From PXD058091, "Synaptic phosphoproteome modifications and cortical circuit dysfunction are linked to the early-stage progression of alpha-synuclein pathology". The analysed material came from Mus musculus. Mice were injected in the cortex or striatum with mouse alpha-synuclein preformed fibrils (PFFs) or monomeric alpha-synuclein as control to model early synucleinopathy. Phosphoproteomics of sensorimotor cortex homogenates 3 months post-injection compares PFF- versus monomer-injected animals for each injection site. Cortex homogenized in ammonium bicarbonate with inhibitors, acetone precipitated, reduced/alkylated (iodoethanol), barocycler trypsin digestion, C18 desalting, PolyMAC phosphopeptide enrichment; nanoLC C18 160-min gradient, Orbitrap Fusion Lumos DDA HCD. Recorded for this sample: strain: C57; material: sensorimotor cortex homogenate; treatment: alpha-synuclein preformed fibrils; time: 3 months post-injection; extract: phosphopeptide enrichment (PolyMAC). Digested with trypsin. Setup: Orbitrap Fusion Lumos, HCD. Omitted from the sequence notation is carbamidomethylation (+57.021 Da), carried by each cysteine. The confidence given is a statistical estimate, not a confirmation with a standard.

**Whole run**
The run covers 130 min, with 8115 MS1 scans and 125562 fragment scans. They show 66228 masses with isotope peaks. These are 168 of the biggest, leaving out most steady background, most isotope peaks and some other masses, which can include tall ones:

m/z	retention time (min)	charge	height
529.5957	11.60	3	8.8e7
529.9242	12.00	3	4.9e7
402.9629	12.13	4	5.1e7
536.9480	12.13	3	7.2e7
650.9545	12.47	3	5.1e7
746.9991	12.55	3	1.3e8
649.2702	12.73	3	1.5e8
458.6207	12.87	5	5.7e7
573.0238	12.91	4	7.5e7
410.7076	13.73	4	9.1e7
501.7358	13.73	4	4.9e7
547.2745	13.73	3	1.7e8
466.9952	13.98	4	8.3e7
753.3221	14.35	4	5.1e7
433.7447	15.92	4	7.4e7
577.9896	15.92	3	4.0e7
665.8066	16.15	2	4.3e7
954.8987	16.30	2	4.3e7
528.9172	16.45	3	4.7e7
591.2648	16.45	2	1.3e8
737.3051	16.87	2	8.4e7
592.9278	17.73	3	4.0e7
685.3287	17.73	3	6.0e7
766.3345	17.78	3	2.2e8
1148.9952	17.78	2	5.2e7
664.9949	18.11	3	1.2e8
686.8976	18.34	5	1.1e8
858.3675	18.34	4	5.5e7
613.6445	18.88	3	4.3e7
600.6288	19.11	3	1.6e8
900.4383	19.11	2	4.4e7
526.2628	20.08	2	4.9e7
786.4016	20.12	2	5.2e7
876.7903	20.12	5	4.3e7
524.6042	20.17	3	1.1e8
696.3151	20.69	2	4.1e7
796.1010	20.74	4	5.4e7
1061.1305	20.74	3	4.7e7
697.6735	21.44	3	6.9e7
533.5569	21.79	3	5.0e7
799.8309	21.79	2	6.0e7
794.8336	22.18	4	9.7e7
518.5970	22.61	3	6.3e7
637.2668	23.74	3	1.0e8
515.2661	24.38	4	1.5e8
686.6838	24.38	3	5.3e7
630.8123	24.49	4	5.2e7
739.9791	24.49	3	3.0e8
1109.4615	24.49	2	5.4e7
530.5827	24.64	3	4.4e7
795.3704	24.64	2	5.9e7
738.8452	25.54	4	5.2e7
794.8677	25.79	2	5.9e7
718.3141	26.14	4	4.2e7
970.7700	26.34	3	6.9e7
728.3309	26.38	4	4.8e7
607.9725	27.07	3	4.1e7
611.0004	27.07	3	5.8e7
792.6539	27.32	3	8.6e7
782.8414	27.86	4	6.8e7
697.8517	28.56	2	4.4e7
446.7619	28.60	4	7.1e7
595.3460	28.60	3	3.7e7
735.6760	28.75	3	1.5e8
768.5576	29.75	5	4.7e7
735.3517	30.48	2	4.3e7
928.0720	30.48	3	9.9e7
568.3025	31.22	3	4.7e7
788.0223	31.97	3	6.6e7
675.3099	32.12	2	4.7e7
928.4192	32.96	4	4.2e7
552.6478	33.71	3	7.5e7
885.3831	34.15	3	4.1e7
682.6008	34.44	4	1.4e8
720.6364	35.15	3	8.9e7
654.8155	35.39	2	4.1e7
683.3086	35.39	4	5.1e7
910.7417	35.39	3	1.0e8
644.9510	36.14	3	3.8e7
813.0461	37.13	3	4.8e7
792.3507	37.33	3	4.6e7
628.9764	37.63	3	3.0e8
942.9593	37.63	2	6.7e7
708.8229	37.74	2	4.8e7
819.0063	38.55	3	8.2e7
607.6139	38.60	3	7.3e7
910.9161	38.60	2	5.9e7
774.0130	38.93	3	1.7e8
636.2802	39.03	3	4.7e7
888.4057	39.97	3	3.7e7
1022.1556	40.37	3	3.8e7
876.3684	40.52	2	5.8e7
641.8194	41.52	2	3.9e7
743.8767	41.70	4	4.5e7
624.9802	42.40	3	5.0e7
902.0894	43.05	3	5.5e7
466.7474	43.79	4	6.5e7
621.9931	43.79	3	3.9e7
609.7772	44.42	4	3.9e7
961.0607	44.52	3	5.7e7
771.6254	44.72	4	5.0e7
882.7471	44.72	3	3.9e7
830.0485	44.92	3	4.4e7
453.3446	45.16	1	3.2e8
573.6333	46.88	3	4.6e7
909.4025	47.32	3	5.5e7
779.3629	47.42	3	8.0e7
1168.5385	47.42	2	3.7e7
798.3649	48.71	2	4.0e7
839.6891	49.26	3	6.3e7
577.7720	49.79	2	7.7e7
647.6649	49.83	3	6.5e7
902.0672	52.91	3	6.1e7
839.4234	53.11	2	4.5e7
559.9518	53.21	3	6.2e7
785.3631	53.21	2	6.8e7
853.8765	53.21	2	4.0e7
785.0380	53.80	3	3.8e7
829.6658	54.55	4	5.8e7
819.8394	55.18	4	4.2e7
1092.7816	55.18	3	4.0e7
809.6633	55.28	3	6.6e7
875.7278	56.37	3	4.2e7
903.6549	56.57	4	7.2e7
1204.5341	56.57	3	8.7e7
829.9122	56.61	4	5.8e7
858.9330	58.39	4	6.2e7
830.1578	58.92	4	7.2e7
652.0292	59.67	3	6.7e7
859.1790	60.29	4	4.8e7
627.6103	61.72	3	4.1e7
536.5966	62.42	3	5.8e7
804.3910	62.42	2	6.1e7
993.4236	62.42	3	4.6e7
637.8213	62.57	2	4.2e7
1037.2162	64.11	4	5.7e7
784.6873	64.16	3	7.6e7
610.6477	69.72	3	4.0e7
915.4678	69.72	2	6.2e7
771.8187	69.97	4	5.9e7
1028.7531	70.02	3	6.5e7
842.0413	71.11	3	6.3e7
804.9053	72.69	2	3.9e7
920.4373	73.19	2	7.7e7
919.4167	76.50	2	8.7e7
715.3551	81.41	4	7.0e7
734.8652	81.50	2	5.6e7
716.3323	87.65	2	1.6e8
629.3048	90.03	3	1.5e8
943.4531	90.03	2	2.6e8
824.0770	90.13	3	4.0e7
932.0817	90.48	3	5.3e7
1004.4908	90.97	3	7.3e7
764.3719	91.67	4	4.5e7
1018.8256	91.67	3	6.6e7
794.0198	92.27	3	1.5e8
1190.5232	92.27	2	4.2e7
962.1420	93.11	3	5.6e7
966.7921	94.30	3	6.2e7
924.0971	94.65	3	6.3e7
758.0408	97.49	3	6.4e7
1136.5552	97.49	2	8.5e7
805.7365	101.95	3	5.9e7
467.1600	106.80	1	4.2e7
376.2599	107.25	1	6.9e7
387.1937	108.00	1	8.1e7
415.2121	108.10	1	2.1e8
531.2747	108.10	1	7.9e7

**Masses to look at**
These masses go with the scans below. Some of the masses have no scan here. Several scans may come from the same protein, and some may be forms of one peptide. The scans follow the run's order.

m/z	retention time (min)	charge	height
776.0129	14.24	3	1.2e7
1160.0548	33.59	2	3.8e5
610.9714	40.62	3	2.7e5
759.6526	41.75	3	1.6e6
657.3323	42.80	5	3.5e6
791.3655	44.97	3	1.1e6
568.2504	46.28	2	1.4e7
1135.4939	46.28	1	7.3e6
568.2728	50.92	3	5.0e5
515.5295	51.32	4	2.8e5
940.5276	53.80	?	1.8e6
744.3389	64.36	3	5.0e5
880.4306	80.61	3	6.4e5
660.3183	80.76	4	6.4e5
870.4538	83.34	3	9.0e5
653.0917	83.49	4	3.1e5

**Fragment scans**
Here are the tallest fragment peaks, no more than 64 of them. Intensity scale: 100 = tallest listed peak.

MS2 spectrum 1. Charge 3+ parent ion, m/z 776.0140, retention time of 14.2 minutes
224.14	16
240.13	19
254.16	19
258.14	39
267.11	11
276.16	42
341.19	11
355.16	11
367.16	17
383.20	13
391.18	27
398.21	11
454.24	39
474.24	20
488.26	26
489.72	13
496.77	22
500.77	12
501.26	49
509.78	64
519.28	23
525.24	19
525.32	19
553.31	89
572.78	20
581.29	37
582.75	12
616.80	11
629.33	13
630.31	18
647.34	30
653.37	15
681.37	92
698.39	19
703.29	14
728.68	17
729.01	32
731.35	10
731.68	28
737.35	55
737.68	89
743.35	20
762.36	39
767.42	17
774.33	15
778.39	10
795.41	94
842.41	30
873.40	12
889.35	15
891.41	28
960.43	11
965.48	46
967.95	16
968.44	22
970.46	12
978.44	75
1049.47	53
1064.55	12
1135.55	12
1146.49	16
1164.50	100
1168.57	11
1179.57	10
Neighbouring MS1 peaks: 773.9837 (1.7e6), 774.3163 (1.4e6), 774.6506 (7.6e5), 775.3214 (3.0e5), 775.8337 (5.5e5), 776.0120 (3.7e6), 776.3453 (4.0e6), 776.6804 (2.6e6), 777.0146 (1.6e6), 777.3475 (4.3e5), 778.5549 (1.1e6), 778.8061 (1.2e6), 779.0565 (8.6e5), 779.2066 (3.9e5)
Marked peaks:
276.16  y2
391.18  y3
519.28  y4
647.34  y5
762.36  y6
891.41  y7
978.44  y8
489.72  y8++
1049.47  y9
525.24  y9++
1164.50  y10
582.75  y10++
254.16  b2
383.20  b3
454.24  b4
553.31  b5
681.37  b6
341.19  b6++
795.41  b7
398.21  b7++
258.14  y2-H2O
501.26  y4-H2O
629.33  y5-H2O
630.31  y5-NH3
873.40  y7-H2O
960.43  y8-H2O
1146.49  y10-H2O
778.39  b7-NH3
965.48  b9-H3PO4
1064.55  b10-H3PO4
1179.57  b11-H3PO4
774.33  b14-NH3++
525.32  a5
653.37  a6
767.42  a7
743.35  prec-H3PO4+++
Likeliest peptide: RPEAVQNT(+79.97)SVDASEDQKDEK (likely, 75%) or RPEAVQNTS(+79.97)VDASEDQKDEK (long shot, 20%)

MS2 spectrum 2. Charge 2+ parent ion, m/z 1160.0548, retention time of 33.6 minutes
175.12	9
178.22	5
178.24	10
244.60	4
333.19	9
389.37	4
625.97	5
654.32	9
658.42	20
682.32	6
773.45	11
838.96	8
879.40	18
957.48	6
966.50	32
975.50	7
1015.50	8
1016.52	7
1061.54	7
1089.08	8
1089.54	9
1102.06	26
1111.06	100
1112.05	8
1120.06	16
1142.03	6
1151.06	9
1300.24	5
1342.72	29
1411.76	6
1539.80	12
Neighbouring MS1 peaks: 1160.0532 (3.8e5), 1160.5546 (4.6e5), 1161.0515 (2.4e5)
Marked peaks:
175.12  y1
333.19  y3
658.42  y6
773.45  y7
1016.52  y9
1342.72  y12
1015.50  y19++
682.32  b7
1411.76  y13-H3PO4
1539.80  y15-H3PO4
966.50  y19-H3PO4++
879.40  b10-H3PO4
654.32  a7
1111.06  prec-H3PO4++
1151.06  prec-H2O++
Likeliest peptide: TSTPTGHGAS(+79.97)PTKQDDLVISAR (very likely, 90%)

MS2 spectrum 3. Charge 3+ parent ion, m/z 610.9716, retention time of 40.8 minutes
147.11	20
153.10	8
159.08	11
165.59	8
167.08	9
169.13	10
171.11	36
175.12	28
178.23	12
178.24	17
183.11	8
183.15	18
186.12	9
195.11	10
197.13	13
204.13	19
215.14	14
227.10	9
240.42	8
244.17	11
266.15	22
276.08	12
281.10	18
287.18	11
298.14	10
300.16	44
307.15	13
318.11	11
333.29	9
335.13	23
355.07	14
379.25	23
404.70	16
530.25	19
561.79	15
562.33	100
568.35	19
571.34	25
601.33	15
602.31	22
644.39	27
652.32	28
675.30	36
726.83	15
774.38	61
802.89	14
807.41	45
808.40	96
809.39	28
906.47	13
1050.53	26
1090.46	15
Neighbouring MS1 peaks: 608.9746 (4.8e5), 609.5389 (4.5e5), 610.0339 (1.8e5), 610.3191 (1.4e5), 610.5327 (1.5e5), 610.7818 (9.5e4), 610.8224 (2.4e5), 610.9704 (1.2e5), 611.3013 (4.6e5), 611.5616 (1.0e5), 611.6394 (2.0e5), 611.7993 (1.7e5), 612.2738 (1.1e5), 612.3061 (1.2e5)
Marked peaks:
147.11  y1
307.15  y2
652.32  y5
1090.46  y9
726.83  y13++
379.25  b3
287.18  b5++
644.39  b6
774.38  y14-H2O++
Likeliest peptide: KHIPPAPLASS(+79.97)PTFCK (toss-up, 60%) or KHIPPAPLAS(+79.97)SPTFCK (long shot, 30%)

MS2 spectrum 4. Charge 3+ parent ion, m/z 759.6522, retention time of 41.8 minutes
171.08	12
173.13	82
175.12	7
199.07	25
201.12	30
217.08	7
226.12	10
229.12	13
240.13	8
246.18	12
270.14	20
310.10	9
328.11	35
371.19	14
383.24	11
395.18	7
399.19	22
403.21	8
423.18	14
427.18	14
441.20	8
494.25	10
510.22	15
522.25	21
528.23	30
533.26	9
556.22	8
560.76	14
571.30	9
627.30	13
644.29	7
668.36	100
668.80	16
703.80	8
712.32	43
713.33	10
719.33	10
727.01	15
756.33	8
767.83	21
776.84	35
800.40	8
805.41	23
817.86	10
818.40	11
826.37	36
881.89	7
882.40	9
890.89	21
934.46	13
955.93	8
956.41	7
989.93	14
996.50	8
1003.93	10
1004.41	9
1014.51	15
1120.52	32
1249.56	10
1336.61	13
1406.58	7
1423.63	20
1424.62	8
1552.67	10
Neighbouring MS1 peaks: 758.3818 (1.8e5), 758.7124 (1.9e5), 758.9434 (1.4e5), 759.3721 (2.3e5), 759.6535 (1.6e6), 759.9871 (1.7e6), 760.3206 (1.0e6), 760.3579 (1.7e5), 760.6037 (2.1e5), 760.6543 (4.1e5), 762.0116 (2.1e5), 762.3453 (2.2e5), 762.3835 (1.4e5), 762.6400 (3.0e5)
Marked peaks:
246.18  y2
383.24  y3
571.30  y5
668.36  y6
805.41  y7
403.21  y7++
934.46  y8
1120.52  y10
560.76  y10++
1249.56  y11
1336.61  y12
668.80  y12++
1423.63  y13
712.32  y13++
1552.67  y14
776.84  y14++
826.37  y15++
890.89  y16++
201.12  b2
703.80  y13-NH3++
767.83  y14-H2O++
817.86  y15-NH3++
881.89  y16-H2O++
989.93  y18-H3PO4++
270.14  b3-H3PO4
399.19  b4-H3PO4
528.23  b5-H3PO4
627.30  b6-H3PO4
173.13  a2
199.07  int(ES-H2O)
217.08  int(ES)
229.12  int(EV)
423.18  int(HPGM)
522.25  int(PGMHV)
882.40  y16-H2O++ 13C
Likeliest peptide: SLS(+79.97)EEVESSEGEEHPGMHVK (near certain, 99%)

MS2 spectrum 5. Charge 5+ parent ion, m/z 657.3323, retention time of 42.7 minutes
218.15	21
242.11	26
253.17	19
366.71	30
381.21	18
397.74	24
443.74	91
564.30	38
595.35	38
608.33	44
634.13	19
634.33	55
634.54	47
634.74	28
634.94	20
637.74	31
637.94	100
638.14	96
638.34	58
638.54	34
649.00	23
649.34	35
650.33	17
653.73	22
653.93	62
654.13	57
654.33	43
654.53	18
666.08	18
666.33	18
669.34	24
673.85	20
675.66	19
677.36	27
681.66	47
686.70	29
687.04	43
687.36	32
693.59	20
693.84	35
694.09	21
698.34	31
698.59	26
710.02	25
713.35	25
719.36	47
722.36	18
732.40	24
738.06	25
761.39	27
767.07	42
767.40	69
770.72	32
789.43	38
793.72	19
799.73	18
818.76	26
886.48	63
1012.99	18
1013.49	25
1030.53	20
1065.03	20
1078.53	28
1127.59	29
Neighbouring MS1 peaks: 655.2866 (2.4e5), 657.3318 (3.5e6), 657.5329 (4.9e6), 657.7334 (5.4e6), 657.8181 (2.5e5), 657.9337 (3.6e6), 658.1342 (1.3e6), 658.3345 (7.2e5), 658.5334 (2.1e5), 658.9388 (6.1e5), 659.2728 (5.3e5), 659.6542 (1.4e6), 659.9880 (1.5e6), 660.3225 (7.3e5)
Marked peaks:
218.15  y2
381.21  y3
595.35  y5
732.40  y6
366.71  y6++
789.43  y7
886.48  y8
443.74  y8++
1030.53  y10
1127.59  y11
564.30  y11++
681.66  b18+++
1078.53  b19++
719.36  b19+++
770.72  b21+++
799.73  b22+++
253.17  b2-NH3
397.74  b7-H3PO4++
687.36  b12-H3PO4++
1012.99  b18-H2O++
637.74  prec-H3PO4^5
653.73  prec-H2O^5
653.93  prec-NH3^5
242.11  int(PGS)
637.94  prec-H3PO4^5 13C
638.14  prec-H3PO4^5 13C2
638.34  prec-H3PO4^5 13C3
654.13  prec-NH3^5 13C
654.33  prec-NH3^5 13C2
654.53  prec-NH3^5 13C3
1013.49  b18-H2O++ 13C
Likeliest peptide: LRPTRTS(+79.97)SESIYSRPGSSIPGSPGHTIYAK (long shot, 30%) or LRPTRT(+79.97)SSESIYSRPGSSIPGSPGHTIYAK (long shot, 15%) or LRPT(+79.97)RTSSESIYSRPGSSIPGSPGHTIYAK (long shot, 15%) or LRPTRTSS(+79.97)ESIYSRPGSSIPGSPGHTIYAK (long shot, 10%) or something unlisted (long shot, 30%)

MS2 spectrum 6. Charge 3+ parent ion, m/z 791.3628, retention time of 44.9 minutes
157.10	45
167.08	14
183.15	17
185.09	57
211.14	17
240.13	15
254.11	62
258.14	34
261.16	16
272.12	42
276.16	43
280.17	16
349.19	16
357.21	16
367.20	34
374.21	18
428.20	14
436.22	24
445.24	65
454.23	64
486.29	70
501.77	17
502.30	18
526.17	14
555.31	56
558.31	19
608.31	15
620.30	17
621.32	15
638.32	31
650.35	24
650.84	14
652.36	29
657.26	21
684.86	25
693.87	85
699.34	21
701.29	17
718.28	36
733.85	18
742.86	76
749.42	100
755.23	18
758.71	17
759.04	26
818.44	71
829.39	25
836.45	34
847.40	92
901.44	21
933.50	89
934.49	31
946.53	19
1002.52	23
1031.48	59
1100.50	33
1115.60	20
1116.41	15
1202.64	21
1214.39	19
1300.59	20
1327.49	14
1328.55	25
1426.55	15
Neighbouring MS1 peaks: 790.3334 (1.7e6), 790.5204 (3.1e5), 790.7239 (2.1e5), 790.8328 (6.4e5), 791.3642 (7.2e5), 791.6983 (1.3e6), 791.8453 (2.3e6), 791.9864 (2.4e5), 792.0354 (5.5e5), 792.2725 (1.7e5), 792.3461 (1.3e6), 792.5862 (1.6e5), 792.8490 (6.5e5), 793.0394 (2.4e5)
Marked peaks:
261.16  y2
445.24  y4
608.31  y5
818.44  y7
946.53  y8
526.17  b4
755.23  b7
1214.39  b12
1327.49  b13
1426.55  b14
657.26  b7-H3PO4
1116.41  b12-H3PO4
758.71  prec-H3PO4+++
759.04  prec-H3PO4+++ 13C
Likeliest peptide: RS(+79.97)SDGGDGEGSELVKPLYPSNK (toss-up, 55%) or RSS(+79.97)DGGDGEGSELVKPLYPSNK (long shot, 35%)

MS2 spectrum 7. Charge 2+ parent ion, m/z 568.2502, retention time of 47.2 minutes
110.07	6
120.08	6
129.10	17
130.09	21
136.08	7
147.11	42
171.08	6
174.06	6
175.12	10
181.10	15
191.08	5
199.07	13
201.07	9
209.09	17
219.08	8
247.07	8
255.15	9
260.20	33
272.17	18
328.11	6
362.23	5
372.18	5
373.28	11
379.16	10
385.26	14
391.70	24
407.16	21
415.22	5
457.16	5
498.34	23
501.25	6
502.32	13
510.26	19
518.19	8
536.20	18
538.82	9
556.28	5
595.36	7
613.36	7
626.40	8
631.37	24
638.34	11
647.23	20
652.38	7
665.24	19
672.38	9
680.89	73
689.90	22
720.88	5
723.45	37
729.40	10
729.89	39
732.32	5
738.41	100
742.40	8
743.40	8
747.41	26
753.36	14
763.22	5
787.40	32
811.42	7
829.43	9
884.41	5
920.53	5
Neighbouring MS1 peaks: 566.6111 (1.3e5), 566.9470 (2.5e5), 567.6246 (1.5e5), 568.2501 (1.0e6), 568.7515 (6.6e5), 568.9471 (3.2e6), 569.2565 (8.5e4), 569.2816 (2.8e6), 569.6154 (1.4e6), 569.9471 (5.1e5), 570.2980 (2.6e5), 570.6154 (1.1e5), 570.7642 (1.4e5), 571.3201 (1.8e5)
Marked peaks:
147.11  y1
260.20  y2
373.28  y3
502.32  y4
631.37  y5
209.09  b2
763.22  b6
129.10  y1-H2O
130.09  y1-NH3
613.36  y5-H2O
742.40  y6-H2O
829.43  y7-H3PO4
415.22  y7-H3PO4++
191.08  b2-H2O
407.16  b4-H3PO4
536.20  b5-H3PO4
665.24  b6-H3PO4
181.10  a2
372.18  int(EEI)
Likeliest peptide: (-17.03)-QPS(+79.97)EEEIIK (near certain, 99%)

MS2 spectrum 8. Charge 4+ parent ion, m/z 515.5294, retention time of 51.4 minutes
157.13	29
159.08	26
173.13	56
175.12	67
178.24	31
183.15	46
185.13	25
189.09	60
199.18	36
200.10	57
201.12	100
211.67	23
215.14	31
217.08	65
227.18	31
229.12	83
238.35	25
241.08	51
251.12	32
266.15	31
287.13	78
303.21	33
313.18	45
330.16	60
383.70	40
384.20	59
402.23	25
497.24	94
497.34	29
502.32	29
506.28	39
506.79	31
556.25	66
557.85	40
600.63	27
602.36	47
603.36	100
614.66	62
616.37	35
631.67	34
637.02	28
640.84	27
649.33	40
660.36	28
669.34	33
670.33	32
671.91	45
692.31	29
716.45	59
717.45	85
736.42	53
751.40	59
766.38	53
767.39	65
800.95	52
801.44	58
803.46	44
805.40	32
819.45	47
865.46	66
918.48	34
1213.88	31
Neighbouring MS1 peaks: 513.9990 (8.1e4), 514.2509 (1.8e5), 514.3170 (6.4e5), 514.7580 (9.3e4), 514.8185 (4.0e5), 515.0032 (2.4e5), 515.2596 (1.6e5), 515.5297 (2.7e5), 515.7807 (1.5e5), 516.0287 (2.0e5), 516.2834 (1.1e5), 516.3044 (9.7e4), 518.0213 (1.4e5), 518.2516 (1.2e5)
Marked peaks:
402.23  y4
557.85  y10++
671.91  y12++
736.42  y13++
800.95  y14++
865.46  y15++
649.33  y17+++
201.12  b2
330.16  b3
614.66  b16+++
173.13  a2
Likeliest peptide: ISEEEELDTKLTRIPSAK (near certain, 99%)

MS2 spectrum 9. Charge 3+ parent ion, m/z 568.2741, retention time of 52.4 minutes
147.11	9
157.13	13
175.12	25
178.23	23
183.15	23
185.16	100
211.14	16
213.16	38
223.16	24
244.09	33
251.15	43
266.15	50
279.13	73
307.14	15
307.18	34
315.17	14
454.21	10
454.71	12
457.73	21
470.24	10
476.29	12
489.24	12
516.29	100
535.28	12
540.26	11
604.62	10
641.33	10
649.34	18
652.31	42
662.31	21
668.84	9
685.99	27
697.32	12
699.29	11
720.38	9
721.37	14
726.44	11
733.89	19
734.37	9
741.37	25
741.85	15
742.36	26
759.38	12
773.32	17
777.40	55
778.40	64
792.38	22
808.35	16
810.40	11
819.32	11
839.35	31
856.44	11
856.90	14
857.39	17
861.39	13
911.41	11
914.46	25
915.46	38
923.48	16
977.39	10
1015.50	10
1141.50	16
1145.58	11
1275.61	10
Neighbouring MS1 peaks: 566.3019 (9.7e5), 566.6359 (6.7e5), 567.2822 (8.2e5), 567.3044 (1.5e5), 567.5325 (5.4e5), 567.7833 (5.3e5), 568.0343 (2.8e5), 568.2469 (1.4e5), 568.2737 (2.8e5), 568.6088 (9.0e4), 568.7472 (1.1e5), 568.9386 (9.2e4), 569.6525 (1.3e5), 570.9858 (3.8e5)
Marked peaks:
147.11  y1
307.14  y2
454.21  y3
652.31  y5
819.32  y6
977.39  y8
251.15  b2
516.29  b5
307.18  b6++
726.44  b7
223.16  a2
266.15  int(PPA)
476.29  int(PPAPL)
Likeliest peptide: HIPPAPLASS(+79.97)PTFCK (very likely, 90%) or HIPPAPLAS(+79.97)SPTFCK (long shot, 5%)
Another precursor seems to contribute: VLAGDVETHAEMVHGAFQAQR, 4+, precursor 567.28. Ions: y1 175.12, b2 213.16, y5 649.34, y6 720.38, y7 777.40, y8 914.46

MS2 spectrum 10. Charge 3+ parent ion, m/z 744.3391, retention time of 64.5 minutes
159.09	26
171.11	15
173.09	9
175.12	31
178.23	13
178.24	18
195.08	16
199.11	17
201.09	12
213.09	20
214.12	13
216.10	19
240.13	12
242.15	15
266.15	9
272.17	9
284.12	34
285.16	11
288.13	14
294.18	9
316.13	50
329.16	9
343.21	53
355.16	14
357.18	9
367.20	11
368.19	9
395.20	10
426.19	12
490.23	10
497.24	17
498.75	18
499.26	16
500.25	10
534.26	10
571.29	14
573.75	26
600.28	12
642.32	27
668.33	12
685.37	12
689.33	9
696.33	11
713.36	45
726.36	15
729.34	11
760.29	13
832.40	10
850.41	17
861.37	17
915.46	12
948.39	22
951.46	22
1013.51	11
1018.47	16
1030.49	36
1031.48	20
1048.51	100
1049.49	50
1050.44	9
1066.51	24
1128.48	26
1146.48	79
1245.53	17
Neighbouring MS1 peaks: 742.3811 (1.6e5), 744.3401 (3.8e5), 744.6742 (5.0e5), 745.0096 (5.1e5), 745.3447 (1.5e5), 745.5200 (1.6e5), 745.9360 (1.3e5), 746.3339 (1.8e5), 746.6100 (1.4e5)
Marked peaks:
175.12  y1
343.21  y3
760.29  y6
948.39  y8
1146.48  y10
573.75  y10++
316.13  b2
500.25  b4
571.29  b5
642.32  b6
713.36  b7
499.26  y5-H3PO4
850.41  y8-H3PO4
951.46  y9-H3PO4
1048.51  y10-H3PO4
1128.48  y10-H2O
288.13  a2
685.37  a7
171.11  int(PT-CO)
173.09  int(TA)
199.11  int(PT)
201.09  int(AE)
214.12  int(AAA)
285.16  int(AAAA)
159.09  imm(W)
Likeliest peptide: WEIAAAAAETAPTSTYSS(+79.97)PAR (very likely, 85%) or WEIAAAAAETAPTSTYS(+79.97)SPAR (long shot, 10%)

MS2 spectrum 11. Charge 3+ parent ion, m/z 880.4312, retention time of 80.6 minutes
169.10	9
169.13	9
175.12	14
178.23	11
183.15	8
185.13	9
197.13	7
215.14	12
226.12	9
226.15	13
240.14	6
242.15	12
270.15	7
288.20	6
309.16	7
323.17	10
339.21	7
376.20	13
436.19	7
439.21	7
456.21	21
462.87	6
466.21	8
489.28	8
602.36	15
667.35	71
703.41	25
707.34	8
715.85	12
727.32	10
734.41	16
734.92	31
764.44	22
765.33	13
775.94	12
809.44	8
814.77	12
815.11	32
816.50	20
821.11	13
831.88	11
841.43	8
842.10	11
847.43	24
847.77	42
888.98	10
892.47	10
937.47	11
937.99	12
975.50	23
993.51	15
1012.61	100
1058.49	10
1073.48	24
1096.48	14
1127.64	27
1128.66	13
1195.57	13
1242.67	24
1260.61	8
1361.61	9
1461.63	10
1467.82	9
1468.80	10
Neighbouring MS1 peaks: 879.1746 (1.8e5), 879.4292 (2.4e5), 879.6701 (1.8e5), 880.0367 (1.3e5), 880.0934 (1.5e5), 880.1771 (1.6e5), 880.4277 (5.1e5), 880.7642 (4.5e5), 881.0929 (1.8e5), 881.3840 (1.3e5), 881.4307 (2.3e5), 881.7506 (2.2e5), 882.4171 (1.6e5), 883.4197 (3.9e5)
Marked peaks:
175.12  y1
376.20  y3
489.28  y4
602.36  y5
703.41  y6
816.50  y7
1012.61  y9
1127.64  y10
1242.67  y11
1467.82  y13
734.41  y13++
937.47  y16++
169.10  b2
270.15  b3
765.33  b7
667.35  b7-H3PO4
892.47  b9-H3PO4
1073.48  b10-H3PO4
707.34  b13-H3PO4++
242.15  a3
847.43  prec-H3PO4+++
169.13  int(PV-CO)
197.13  int(PV)
215.14  int(LT)
226.12  int(PQ)
226.15  int(PK)
456.21  int(PKDD)
734.92  y13++ 13C
847.77  prec-H3PO4+++ 13C
Likeliest peptide: APTTRGT(+79.97)PQT(+79.97)PKDDPVLTLLSNR picked at isotope +1 (likely, 70%) or APTT(+79.97)RGTPQT(+79.97)PKDDPVLTLLSNR picked at isotope +1 (long shot, 15%) or APT(+79.97)TRGTPQT(+79.97)PKDDPVLTLLSNR picked at isotope +1 (long shot, 10%)

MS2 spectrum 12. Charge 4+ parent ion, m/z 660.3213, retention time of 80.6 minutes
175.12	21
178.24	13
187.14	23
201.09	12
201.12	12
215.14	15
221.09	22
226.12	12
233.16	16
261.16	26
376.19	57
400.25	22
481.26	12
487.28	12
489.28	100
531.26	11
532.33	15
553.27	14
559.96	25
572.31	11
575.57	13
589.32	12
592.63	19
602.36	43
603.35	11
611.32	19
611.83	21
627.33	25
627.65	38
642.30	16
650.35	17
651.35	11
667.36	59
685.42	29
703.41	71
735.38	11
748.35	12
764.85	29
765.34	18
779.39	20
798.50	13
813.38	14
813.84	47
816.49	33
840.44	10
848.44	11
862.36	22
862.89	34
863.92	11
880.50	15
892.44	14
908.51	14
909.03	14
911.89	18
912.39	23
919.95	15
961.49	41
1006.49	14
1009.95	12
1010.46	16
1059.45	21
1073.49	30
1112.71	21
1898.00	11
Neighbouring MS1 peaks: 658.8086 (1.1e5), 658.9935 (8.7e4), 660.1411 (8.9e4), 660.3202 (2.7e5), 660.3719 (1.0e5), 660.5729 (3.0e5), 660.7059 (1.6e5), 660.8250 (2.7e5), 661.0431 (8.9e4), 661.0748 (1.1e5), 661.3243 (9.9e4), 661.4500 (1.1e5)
Marked peaks:
175.12  y1
376.19  y3
489.28  y4
602.36  y5
703.41  y6
816.49  y7
765.34  b7
813.84  b14++
862.36  b15++
911.89  b16++
667.36  b7-H3PO4
1073.49  b10-H3PO4
764.85  b14-H3PO4++
813.38  b15-H3PO4++
862.89  b16-H3PO4++
1009.95  b18-H2O++
1010.46  b18-NH3++
187.14  int(LT-CO)
201.12  int(LS)
215.14  int(LT)
226.12  int(PQ)
912.39  b16++ 13C
Likeliest peptide: APTTRGT(+79.97)PQT(+79.97)PKDDPVLTLLSNR (toss-up, 50%) or APT(+79.97)TRGTPQT(+79.97)PKDDPVLTLLSNR (long shot, 20%) or APTT(+79.97)RGTPQT(+79.97)PKDDPVLTLLSNR (long shot, 15%)

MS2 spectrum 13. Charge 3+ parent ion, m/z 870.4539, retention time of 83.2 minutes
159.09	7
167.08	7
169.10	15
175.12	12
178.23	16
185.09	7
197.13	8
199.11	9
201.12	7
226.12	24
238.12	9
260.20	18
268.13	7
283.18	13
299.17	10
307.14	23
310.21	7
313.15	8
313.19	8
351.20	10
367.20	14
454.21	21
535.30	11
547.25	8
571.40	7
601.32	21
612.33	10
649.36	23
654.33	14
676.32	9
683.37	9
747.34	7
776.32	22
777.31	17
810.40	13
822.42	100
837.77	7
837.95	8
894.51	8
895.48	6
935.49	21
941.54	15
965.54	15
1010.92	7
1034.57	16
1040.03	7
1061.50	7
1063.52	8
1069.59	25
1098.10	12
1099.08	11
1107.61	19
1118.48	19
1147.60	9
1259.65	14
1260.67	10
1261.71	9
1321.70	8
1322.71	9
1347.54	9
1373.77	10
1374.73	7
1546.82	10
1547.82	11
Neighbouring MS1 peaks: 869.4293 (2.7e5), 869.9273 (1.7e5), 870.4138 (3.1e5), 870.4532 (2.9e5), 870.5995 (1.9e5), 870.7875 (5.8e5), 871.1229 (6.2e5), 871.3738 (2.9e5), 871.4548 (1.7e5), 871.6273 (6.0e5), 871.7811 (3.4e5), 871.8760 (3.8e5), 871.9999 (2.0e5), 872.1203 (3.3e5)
Marked peaks:
307.14  y2
454.21  y3
654.33  y5
822.42  y7
935.49  y8
1034.57  y9
1321.70  y12
1546.82  y14
837.95  y15++
1063.52  b10
1098.10  y21-H3PO4++
299.17  b3-H2O
199.11  b4-NH3++
683.37  b7-H3PO4
965.54  b10-H3PO4
1069.59  b21-H2O++
283.18  int(PGK)
313.15  int(PQS)
313.19  int(KPS)
612.33  int(PQSSLV)
1322.71  y12 13C
1547.82  y14 13C
Likeliest peptide: STKPSLS(+79.97)PGKPQSSLVIPASLFCK (toss-up, 55%) or STKPS(+79.97)LSPGKPQSSLVIPASLFCK (long shot, 20%) or S(+79.97)TKPSLSPGKPQSSLVIPASLFCK (long shot, 10%) or something unlisted (long shot, 15%)

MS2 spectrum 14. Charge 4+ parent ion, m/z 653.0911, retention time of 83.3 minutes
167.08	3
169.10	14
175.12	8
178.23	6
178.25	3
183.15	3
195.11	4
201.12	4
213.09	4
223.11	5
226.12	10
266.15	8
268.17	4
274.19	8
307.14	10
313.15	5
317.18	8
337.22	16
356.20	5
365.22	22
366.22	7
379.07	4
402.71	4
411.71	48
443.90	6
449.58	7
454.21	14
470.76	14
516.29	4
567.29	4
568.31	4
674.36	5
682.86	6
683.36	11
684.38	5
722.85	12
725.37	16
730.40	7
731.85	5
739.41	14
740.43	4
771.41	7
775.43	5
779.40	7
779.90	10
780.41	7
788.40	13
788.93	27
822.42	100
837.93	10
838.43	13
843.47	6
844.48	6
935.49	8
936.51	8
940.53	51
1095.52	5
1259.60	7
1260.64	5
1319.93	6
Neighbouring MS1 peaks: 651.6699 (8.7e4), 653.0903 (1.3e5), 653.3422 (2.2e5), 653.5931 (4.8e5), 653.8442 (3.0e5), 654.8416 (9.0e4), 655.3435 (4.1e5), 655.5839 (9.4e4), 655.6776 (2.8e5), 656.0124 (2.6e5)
Marked peaks:
307.14  y2
454.21  y3
567.29  y4
725.37  y6
822.42  y7
411.71  y7++
935.49  y8
317.18  b3
731.85  b14++
788.40  b15++
837.93  b16++
402.71  y7-H2O++
683.36  b7-H3PO4
780.41  b8-H3PO4
682.86  b14-H3PO4++
722.85  b14-H2O++
739.41  b15-H3PO4++
779.40  b15-H2O++
788.93  b16-H3PO4++
169.10  int(PA)
201.12  int(SL)
226.12  int(PQ)
313.15  int(PQS)
779.90  b15-H2O++ 13C
838.43  b16++ 13C
Likeliest peptide: STKPSLS(+79.97)PGKPQSSLVIPASLFCK (likely, 65%) or STKPS(+79.97)LSPGKPQSSLVIPASLFCK (long shot, 15%) or something unlisted (long shot, 20%)

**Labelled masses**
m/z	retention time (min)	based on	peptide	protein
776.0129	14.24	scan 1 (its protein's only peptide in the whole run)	RPEAVQNT(+79.97)SVDASEDQKDEK (site uncertain)	Pde2a (rests on one peptide)
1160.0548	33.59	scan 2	TSTPTGHGAS(+79.97)PTKQDDLVISAR	Dagla
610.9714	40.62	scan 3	KHIPPAPLASS(+79.97)PTFCK (site uncertain)	Kcnc2
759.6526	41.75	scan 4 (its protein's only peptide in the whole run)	SLS(+79.97)EEVESSEGEEHPGMHVK	Akap11 (rests on one peptide)
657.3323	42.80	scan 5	LRPTRTS(+79.97)SESIYSRPGSSIPGSPGHTIYAK (only a guess)	a variant or close relative of Ablim1, if the peptide is right
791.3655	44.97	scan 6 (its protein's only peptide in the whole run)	RS(+79.97)SDGGDGEGSELVKPLYPSNK (site uncertain)	Nek4 (rests on one peptide)
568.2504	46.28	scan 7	(-17.03)-QPS(+79.97)EEEIIK	Pea15
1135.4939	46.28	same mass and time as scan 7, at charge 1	(-17.03)-QPS(+79.97)EEEIIK	Pea15
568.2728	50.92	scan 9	HIPPAPLASS(+79.97)PTFCK (site uncertain)	Kcnc2
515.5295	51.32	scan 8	ISEEEELDTKLTRIPSAK	Pea15
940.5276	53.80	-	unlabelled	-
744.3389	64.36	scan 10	WEIAAAAAETAPTSTYSS(+79.97)PAR (site uncertain)	a variant or close relative of Hspa12a
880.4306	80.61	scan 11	APTTRGT(+79.97)PQT(+79.97)PKDDPVLTLLSNR picked at isotope +1 (site uncertain)	Cnnm1
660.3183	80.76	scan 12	APTTRGT(+79.97)PQT(+79.97)PKDDPVLTLLSNR (site uncertain)	Cnnm1
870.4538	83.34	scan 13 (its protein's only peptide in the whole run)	STKPSLS(+79.97)PGKPQSSLVIPASLFCK (site uncertain)	Gucy1a1 (rests on one peptide)
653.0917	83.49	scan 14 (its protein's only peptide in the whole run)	STKPSLS(+79.97)PGKPQSSLVIPASLFCK (uncertain)	Gucy1a1, if the peptide is right (rests on one peptide)

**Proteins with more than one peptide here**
- Scans 3 and 9: 2 peptides of Voltage-gated potassium channel KCNC2 (Kcnc2, Q14B80). These scans cover residues 499-514 of its 642 residues.
- Scans 7 and 8: 2 peptides of Astrocytic phosphoprotein PEA-15 (Pea15, Q62048). These scans cover residues 89-106 and 114-122 of its 130 residues.